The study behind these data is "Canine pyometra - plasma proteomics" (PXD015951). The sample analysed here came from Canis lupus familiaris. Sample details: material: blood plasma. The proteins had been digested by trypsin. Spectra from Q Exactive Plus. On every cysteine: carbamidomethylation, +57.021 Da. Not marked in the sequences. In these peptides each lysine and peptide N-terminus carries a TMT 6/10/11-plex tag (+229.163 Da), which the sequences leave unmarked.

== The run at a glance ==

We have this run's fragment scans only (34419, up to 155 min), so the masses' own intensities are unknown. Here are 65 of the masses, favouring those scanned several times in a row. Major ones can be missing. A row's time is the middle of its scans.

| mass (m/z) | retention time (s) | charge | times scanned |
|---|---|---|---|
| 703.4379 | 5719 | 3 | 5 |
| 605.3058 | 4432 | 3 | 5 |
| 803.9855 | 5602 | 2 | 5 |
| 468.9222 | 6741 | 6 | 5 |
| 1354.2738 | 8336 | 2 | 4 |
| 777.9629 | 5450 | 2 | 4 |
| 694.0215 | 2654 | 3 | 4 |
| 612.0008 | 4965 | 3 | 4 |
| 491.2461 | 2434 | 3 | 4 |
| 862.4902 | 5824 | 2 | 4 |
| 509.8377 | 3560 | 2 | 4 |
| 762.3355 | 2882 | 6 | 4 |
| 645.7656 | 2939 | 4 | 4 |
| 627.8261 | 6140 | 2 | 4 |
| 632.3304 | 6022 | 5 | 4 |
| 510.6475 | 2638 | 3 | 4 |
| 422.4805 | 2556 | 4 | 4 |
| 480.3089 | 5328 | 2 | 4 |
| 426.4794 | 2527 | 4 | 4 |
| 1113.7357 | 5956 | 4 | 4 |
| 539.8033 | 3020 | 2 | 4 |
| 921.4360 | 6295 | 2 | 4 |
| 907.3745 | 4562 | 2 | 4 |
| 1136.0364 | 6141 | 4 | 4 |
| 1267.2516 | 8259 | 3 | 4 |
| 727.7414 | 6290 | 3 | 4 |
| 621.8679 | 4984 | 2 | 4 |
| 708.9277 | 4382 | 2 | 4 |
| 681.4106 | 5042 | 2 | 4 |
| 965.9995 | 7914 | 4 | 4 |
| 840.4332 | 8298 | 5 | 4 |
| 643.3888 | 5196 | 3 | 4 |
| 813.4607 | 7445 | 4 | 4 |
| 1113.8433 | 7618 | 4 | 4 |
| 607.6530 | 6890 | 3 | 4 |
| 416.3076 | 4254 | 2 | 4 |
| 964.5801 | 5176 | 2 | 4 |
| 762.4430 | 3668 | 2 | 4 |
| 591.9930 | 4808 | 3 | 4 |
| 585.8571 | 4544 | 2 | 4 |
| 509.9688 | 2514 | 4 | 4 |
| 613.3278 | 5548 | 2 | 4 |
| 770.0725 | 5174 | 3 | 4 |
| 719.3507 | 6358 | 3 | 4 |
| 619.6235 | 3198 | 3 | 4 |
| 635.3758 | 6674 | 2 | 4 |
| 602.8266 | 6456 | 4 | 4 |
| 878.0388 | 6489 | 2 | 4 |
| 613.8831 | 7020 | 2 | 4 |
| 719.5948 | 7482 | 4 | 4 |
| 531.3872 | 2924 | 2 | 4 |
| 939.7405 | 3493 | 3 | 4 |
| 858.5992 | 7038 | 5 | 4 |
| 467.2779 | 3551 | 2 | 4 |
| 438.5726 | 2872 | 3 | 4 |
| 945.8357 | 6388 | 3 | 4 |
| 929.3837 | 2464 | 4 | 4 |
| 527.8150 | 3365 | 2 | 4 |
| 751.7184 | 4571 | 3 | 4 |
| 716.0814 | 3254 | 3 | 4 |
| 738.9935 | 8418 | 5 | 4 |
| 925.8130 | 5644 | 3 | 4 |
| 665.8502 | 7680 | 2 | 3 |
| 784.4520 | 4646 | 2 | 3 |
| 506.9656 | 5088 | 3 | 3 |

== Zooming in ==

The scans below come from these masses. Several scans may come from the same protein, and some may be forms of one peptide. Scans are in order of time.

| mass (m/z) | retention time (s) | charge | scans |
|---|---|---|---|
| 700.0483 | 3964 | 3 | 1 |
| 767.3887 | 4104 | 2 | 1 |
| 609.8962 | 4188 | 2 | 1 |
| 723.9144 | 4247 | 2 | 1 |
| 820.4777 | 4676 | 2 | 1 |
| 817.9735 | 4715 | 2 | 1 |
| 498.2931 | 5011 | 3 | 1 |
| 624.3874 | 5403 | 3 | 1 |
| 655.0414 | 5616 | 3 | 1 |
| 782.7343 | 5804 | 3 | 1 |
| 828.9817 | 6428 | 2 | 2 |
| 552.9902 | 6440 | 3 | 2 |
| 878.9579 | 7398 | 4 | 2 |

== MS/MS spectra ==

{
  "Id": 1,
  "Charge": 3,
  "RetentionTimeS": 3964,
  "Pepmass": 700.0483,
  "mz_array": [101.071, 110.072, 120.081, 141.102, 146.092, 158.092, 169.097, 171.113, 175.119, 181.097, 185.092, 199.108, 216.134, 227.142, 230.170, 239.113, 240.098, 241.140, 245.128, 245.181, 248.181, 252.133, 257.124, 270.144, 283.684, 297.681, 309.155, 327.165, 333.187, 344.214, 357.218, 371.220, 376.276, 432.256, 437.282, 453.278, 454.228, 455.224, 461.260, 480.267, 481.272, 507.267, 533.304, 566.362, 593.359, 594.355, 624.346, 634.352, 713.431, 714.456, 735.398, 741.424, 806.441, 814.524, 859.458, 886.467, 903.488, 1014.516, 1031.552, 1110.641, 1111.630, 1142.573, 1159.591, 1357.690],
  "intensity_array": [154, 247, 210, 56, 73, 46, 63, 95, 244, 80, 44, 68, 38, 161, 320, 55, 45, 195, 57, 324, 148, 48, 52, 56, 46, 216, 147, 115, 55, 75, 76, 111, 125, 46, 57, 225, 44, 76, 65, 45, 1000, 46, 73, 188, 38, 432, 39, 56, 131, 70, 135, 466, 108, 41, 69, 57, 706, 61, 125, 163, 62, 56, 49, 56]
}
Best match: GGHIFPTQQPATTTVASR [0.99]
Source protein: P-type domain-containing protein (A0A8C0QNL5)
Peak labels: 101.071 imm. Q, 110.072 imm. H, 120.081 imm. F, 141.102 PA-CO internal, 158.092 y1-NH3, 169.097 PA internal, 171.113 VA internal, 175.119 y1, 181.097 PT-H2O internal, 199.108 PT internal, 230.170 intact tag, 241.140 b3++, 245.128 y2-NH3, 252.133 PAT-H2O internal, 257.124 QQ internal, 270.144 PAT internal, 297.681 b4++, 309.155 PTQ-H2O internal, 327.165 PTQ internal, 333.187 y3, 344.214 b2, 371.220 b5++, 432.256 y4, 453.278 a3, 455.224 PTQQ internal, 461.260 b7-H2O++, 481.272 b3, 507.267 y10-H2O++, 533.304 y5, 566.362 a4, 594.355 b4, 634.352 y6, 713.431 a5, 735.398 y7, 741.424 b5, 806.441 y8, 886.467 y9-NH3, 903.488 y9, 1014.516 y10-NH3, 1031.552 y10, 1142.573 y11-NH3

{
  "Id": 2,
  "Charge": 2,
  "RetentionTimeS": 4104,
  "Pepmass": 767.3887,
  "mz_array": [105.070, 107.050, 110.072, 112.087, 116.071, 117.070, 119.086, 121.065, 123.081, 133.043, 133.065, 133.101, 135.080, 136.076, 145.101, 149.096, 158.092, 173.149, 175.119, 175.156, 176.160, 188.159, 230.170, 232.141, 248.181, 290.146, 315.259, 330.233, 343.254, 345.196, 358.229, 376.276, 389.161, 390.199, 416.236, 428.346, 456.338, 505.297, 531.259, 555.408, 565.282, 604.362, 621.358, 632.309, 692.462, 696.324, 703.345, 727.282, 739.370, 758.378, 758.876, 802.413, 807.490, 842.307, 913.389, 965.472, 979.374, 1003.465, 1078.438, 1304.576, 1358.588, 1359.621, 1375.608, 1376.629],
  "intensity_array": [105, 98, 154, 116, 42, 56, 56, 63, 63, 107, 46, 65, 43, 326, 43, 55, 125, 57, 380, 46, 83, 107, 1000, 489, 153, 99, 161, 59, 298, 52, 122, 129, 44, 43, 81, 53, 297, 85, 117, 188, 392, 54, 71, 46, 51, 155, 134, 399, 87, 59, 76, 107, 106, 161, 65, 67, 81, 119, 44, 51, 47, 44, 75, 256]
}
Best match: LIVHN[Deamidated]GYCDGR [0.99]
Source protein: Plasma retinol-binding protein (A0A8C0N622)
Peak labels: 110.072 imm. H, 112.087 imm. R-NH3, 133.043 imm. C(cam), 136.076 imm. Y, 158.092 y1-NH3, 175.119 y1, 230.170 intact tag, 232.141 y2, 315.259 a1, 343.254 b1, 428.346 a2, 456.338 b2, 555.408 b3, 692.462 b4, 727.282 y6, 758.378 prec-H2O++, 758.876 prec-NH3++, 807.490 b5, 842.307 y7, 979.374 y8, 1078.438 y9

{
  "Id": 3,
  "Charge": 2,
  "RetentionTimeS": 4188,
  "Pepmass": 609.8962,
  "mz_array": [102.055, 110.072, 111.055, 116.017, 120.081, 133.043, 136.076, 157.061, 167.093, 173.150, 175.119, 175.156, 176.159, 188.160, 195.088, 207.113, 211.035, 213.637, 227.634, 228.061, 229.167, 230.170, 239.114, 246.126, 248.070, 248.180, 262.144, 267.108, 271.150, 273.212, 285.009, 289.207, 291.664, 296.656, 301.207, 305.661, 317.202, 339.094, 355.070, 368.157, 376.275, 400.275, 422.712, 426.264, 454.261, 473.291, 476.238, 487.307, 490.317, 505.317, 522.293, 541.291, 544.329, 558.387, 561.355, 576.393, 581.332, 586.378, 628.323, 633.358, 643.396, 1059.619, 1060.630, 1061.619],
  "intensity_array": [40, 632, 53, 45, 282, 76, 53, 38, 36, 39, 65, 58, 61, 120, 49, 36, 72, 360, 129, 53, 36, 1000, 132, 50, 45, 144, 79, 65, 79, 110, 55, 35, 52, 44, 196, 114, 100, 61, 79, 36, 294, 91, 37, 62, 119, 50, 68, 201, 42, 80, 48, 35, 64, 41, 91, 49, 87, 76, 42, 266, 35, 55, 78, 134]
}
Best match: no reliable match

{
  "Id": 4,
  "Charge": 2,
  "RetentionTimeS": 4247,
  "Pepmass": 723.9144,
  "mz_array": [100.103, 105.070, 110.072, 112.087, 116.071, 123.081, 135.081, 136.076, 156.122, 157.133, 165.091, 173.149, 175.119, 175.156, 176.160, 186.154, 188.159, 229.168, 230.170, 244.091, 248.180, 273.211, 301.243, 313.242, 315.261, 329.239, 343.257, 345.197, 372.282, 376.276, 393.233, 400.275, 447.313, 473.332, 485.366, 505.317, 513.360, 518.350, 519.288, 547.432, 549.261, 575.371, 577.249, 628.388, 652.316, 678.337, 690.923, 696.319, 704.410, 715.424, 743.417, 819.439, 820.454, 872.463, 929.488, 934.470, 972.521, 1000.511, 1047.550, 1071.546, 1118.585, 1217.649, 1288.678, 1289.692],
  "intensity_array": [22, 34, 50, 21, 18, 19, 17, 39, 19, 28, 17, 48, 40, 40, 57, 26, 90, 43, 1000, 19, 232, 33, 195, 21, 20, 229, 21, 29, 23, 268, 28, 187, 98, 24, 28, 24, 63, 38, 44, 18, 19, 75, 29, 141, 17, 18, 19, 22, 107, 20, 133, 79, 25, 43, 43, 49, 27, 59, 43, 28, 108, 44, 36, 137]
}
Best match: VALDDEGAAK [0.99]
Source protein: P-type domain-containing protein (A0A8C0QNL5)
Peak labels: 230.170 intact tag, 301.243 a1, 329.239 b1, 372.282 a2, 376.276 y1, 400.275 b2, 447.313 y2, 485.366 a3, 513.360 b3, 518.350 y3, 575.371 y4, 628.388 b4, 704.410 y5, 743.417 b5, 819.439 y6, 872.463 b6, 929.488 b7, 934.470 y7, 972.521 a8, 1000.511 b8, 1047.550 y8, 1071.546 b9, 1118.585 y9

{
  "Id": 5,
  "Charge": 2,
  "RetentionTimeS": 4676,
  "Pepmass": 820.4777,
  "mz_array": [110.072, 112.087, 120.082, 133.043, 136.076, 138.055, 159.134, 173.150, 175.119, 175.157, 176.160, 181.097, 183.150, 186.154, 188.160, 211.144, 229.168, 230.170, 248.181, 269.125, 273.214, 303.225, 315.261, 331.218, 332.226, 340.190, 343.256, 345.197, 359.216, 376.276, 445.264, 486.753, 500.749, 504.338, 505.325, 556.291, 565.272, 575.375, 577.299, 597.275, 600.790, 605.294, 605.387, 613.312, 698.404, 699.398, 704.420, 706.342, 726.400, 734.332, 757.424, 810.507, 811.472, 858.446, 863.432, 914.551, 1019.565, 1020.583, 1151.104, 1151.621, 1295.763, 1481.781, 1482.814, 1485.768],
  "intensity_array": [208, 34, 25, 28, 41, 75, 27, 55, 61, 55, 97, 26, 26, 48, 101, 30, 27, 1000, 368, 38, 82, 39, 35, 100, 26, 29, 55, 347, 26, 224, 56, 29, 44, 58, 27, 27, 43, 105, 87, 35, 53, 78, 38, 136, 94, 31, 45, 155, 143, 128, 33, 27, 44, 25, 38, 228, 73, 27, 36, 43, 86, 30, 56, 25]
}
Best match: DPNGLPLEAQK [0.99]
Source protein: Plasma retinol-binding protein (A0A8C0N622)
Peak labels: 230.170 intact tag, 269.125 PNG internal, 345.197 b1, 376.276 y1, 504.338 y2, 505.325 y7-H2O++, 556.291 b3, 575.375 y3, 613.312 b4, 698.404 a5, 704.420 y4, 726.400 b5, 811.472 prec-H2O++, 914.551 y6, 1295.763 y10

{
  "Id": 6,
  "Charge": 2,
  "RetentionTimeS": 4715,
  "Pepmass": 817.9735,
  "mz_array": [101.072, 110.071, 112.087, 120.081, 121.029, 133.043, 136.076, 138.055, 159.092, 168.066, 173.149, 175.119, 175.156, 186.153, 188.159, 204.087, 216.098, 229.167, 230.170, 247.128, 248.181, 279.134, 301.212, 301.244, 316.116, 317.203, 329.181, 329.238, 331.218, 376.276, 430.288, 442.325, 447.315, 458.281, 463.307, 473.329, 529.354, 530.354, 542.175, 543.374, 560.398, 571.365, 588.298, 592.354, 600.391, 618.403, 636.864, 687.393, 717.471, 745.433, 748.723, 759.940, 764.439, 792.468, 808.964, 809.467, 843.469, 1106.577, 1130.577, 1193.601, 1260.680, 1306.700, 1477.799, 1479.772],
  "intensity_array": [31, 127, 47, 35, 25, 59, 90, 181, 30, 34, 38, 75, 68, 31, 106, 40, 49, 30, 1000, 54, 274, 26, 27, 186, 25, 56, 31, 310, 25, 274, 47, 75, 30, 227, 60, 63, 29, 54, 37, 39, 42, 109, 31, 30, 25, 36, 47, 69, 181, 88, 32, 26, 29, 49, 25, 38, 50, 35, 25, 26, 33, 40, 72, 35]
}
Best match: VLSAQDSLESK [0.99]
Source protein: P-type domain-containing protein (A0A8C0QNL5)
Peak labels: 101.072 imm. Q, 230.170 intact tag, 301.244 a1, 329.238 b1, 376.276 y1, 442.325 b2, 463.307 y2, 529.354 b3, 588.298 y9-H2O++, 592.354 y3, 600.391 b4, 792.468 y5, 808.964 prec-H2O++, 809.467 prec-NH3++, 843.469 b6, 1106.577 y8, 1193.601 y9, 1306.700 y10

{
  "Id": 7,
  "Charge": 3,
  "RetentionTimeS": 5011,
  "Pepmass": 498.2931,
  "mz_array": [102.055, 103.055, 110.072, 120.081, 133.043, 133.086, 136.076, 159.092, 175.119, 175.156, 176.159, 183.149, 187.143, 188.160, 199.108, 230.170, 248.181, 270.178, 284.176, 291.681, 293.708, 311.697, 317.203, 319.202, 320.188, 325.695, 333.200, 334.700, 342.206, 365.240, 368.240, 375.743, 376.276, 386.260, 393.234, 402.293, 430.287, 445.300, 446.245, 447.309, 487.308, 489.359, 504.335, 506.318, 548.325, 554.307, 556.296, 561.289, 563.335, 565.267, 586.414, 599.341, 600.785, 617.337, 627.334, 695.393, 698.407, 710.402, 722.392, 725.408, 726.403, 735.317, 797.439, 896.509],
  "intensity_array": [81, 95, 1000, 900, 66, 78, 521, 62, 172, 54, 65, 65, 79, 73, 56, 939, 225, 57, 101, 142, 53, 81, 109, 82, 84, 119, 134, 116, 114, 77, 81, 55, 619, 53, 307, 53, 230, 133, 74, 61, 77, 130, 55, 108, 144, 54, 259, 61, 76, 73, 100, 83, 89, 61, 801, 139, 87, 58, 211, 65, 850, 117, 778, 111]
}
Best match: YITDANPLK [0.90]
Source protein: P-type domain-containing protein (A0A8C0QNL5)
Peak labels: 136.076 imm. Y, 230.170 intact tag, 293.708 y3++, 365.240 a1, 376.276 y1, 393.234 b1, 489.359 y2, 506.318 b2, 586.414 y3, 722.392 b4

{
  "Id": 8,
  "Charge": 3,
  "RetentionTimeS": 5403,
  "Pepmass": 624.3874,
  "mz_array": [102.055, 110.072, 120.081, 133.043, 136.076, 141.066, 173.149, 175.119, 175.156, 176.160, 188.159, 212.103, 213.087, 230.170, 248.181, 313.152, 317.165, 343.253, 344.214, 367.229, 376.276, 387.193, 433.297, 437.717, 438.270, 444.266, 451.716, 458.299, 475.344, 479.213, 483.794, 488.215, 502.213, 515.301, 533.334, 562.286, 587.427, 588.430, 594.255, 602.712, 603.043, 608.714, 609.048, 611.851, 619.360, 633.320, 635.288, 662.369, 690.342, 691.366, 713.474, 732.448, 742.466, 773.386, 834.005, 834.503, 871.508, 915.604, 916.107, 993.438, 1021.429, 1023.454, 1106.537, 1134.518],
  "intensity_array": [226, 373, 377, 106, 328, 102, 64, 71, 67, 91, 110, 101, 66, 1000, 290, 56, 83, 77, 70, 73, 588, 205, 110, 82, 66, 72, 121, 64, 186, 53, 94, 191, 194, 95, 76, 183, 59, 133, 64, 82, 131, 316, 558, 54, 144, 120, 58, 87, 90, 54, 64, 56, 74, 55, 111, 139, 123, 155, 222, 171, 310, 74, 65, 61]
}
Best match: ILGTQEPTNVIVK as its M+1 isotope [0.85]
Source protein: P-type domain-containing protein (A0A8C0QNL5)
Peak labels: 102.055 imm. E, 230.170 intact tag, 343.253 b1, 376.276 y1, 475.344 y2, 588.430 y3, 742.466 b5, 871.508 b6

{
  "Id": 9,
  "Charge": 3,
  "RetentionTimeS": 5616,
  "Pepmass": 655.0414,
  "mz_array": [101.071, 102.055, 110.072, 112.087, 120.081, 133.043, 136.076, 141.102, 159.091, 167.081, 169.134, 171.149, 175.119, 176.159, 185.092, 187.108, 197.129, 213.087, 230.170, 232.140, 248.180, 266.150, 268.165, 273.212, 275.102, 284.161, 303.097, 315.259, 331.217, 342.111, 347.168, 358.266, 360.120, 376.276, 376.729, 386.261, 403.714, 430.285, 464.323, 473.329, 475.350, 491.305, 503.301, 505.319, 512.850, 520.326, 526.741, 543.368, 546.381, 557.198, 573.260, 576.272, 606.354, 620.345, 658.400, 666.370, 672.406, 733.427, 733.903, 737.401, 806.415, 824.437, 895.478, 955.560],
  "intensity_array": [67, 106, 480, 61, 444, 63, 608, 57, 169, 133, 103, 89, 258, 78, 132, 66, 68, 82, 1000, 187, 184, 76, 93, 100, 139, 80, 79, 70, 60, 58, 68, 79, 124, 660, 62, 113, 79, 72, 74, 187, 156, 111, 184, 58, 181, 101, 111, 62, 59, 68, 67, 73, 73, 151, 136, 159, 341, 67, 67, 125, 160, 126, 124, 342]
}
Best match: SSVYASALPSVPVTSLR [0.99]
Source protein: P-type domain-containing protein (A0A8C0QNL5)
Peak labels: 112.087 imm. R-NH3, 136.076 imm. Y, 175.119 y1, 230.170 intact tag, 266.150 PSV-H2O internal, 284.161 PSV internal, 503.301 b3, 666.370 b4, 672.406 y6, 737.401 b5, 806.415 b6-H2O, 824.437 b6, 895.478 b7, 955.560 y9

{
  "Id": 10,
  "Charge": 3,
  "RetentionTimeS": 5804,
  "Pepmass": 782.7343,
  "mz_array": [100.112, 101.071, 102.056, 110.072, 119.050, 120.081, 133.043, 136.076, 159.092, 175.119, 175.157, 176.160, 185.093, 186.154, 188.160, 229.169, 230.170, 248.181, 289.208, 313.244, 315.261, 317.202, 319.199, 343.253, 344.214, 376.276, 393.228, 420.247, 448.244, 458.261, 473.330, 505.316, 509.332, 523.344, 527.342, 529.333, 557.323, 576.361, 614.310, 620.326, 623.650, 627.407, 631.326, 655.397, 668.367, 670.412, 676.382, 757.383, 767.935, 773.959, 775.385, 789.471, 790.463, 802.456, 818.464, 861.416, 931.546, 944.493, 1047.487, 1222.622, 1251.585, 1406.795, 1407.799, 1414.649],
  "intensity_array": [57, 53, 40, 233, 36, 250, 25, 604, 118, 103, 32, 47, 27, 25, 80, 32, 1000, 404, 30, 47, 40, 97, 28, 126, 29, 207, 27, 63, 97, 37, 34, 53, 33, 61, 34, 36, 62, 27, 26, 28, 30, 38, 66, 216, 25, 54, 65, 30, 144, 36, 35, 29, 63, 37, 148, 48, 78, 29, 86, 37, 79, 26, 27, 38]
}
Best match: LPSQYLYGFGETEHTAFR as its M+1 isotope [0.75] or LPSQYIYGFGETEHTAFR as its M+1 isotope [0.20]
Source protein: P-type domain-containing protein (A0A8C0QNL5)
Peak labels (top candidate): 101.071 imm. Q, 102.056 imm. E, 110.072 imm. H, 120.081 imm. F, 136.076 imm. Y, 175.119 y1, 230.170 intact tag, 315.261 a1, 343.253 b1, 393.228 y3, 509.332 b3-H2O, 527.342 b3, 614.310 y5-NH3, 627.407 a4, 631.326 y5, 655.397 b4, 790.463 a5, 818.464 b5, 861.416 y7, 931.546 b6, 1047.487 y9, 1251.585 y11, 1414.649 y12

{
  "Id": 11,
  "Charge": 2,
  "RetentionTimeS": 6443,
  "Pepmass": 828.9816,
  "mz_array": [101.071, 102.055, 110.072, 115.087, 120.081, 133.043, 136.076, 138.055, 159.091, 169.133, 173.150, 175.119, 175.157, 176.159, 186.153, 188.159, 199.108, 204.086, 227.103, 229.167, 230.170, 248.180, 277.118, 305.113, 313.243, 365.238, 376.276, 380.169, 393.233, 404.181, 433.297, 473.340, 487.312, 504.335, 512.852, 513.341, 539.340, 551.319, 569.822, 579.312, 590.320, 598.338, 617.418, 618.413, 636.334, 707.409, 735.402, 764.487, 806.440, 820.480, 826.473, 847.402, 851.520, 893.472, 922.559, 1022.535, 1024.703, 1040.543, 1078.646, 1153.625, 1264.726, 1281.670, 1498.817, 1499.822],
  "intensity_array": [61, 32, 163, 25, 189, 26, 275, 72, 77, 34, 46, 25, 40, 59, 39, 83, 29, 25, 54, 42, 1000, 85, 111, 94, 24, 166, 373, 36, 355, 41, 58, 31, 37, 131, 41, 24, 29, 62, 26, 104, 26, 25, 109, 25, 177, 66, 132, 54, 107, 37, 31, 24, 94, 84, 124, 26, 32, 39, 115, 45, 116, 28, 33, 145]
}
Best match: YWGVASFLQK [0.99]
Source protein: Plasma retinol-binding protein (A0A8C0N622)
Peak labels: 101.071 imm. Q, 120.081 imm. F, 136.076 imm. Y, 159.091 imm. W, 230.170 intact tag, 365.238 a1, 376.276 y1, 393.233 b1, 487.312 y2-NH3, 504.335 y2, 551.319 a2, 579.312 b2, 617.418 y3, 636.334 b3, 707.409 a4, 735.402 b4, 764.487 y4, 806.440 b5, 851.520 y5, 893.472 b6, 922.559 y6, 1022.535 b7-H2O, 1040.543 b7, 1078.646 y8, 1153.625 b8, 1264.726 y9

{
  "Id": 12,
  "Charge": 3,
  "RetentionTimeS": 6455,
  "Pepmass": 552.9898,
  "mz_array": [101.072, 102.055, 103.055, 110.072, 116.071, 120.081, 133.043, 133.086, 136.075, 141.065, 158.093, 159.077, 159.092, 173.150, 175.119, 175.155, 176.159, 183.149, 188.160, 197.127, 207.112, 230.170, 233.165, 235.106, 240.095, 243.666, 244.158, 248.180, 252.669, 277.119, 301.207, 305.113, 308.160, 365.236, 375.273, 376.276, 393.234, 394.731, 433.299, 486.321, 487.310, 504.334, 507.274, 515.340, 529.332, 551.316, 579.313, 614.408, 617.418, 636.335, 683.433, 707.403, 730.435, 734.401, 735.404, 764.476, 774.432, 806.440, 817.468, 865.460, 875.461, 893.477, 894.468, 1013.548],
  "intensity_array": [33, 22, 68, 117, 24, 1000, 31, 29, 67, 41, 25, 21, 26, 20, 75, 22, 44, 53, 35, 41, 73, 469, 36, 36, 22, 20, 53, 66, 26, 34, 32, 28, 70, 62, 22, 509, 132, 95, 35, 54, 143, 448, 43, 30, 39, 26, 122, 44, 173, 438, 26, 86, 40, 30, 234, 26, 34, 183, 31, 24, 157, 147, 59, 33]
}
The same neutral mass as scan 11, at another charge and at about the same time. Shared peaks include that scan's b2, b3, b4, b5, b6, y1, y2 and y3.
Best match: YWGVASFLQK [0.99]
Source protein: Plasma retinol-binding protein (A0A8C0N622)
Peak labels: 101.072 imm. Q, 120.081 imm. F, 136.075 imm. Y, 141.065 AS-H2O internal, 159.077 AS internal, 159.092 imm. W, 207.112 SF-CO internal, 230.170 intact tag, 235.106 SF internal, 244.158 y2-NH3++, 252.669 y2++, 365.236 a1, 376.276 y1, 393.234 b1, 486.321 y2-H2O, 487.310 y2-NH3, 504.334 y2, 551.316 a2, 579.313 b2, 617.418 y3, 636.335 b3, 707.403 a4, 735.404 b4, 806.440 b5, 875.461 b6-H2O, 893.477 b6

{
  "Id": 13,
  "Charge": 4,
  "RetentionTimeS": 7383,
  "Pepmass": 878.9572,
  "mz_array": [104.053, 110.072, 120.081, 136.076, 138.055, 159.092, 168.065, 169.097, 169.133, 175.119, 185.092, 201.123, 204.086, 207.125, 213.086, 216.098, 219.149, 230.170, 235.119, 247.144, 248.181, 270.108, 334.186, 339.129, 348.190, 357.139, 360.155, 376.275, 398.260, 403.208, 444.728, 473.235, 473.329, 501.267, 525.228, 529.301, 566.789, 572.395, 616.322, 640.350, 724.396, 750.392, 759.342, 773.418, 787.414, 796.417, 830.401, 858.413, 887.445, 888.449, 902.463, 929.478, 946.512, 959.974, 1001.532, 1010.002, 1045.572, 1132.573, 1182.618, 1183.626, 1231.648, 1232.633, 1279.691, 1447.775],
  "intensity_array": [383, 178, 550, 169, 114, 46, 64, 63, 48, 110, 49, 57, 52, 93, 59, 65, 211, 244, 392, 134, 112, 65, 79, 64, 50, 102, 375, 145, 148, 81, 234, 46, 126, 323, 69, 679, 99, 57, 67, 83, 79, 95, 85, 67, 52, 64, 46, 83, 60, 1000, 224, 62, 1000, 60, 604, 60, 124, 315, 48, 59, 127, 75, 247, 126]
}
Best match: PAMPFDLM[Oxidation]VFVTNPDGSPAPHVPVGIQNYR as its M+1 isotope [0.90]
Source protein: Complement C3 (C3, A0A8C0NYP3)
Peak labels: 104.053 imm. M, 110.072 imm. H, 120.081 imm. F, 136.076 imm. Y, 169.097 PA internal, 175.119 y1, 185.092 SP internal, 201.123 VT internal, 207.125 PH-CO internal, 213.086 PD internal, 216.098 TN internal, 219.149 VF-CO internal, 230.170 intact tag, 235.119 PH internal, 247.144 VF internal, 270.108 PDG internal, 334.186 PHV internal, 348.190 FVT internal, 357.139 PDGS internal, 360.155 PFD internal, 398.260 b2, 403.208 PAPH internal, 525.228 PDGSPA internal, 529.301 b3, 640.350 y11++, 724.396 y13++, 750.392 y6, 773.418 b5, 787.414 y15-H2O++, 796.417 y15++, 888.449 b6, 902.463 y17++, 929.478 y8-NH3, 946.512 y8, 1001.532 b7, 1010.002 y19++, 1045.572 y9, 1279.691 y11, 1447.775 y13

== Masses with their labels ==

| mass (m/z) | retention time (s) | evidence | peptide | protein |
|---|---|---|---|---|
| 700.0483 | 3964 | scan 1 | GGHIFPTQQPATTTVASR | P-type domain-containing protein (A0A8C0QNL5) |
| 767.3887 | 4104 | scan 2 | LIVHN[Deamidated]GYCDGR | Plasma retinol-binding protein (A0A8C0N622) |
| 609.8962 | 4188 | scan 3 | not assigned | - |
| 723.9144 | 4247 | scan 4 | VALDDEGAAK | P-type domain-containing protein (A0A8C0QNL5) |
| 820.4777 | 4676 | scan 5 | DPNGLPLEAQK | Plasma retinol-binding protein (A0A8C0N622) |
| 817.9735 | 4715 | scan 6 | VLSAQDSLESK | P-type domain-containing protein (A0A8C0QNL5) |
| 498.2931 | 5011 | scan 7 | YITDANPLK | P-type domain-containing protein (A0A8C0QNL5) |
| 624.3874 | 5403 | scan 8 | ILGTQEPTNVIVK as its M+1 isotope | P-type domain-containing protein (A0A8C0QNL5) |
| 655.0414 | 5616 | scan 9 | SSVYASALPSVPVTSLR | P-type domain-containing protein (A0A8C0QNL5) |
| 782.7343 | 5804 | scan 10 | LPSQYLYGFGETEHTAFR as its M+1 isotope (I or L uncertain) | P-type domain-containing protein (A0A8C0QNL5) |
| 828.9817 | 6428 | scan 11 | YWGVASFLQK | Plasma retinol-binding protein (A0A8C0N622) |
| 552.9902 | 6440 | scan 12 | YWGVASFLQK | Plasma retinol-binding protein (A0A8C0N622) |
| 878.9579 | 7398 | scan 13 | PAMPFDLM[Oxidation]VFVTNPDGSPAPHVPVGIQNYR as its M+1 isotope | Complement C3 (A0A8C0NYP3) |

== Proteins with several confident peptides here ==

- Scans 1, 4, 6, 7, 8, 9 and 10: 7 peptides of P-type domain-containing protein (A0A8C0QNL5). These scans cover residues 32-42, 791-808, 878-890, 997-1013, 1100-1117, 1712-1721 and 1761-1769 of its 1831 residues.
- Scans 2, 5, 11 and 12: 3 peptides of Plasma retinol-binding protein (A0A8C0N622). These scans cover residues 268-277, 318-328 and 345-355 of its 361 residues.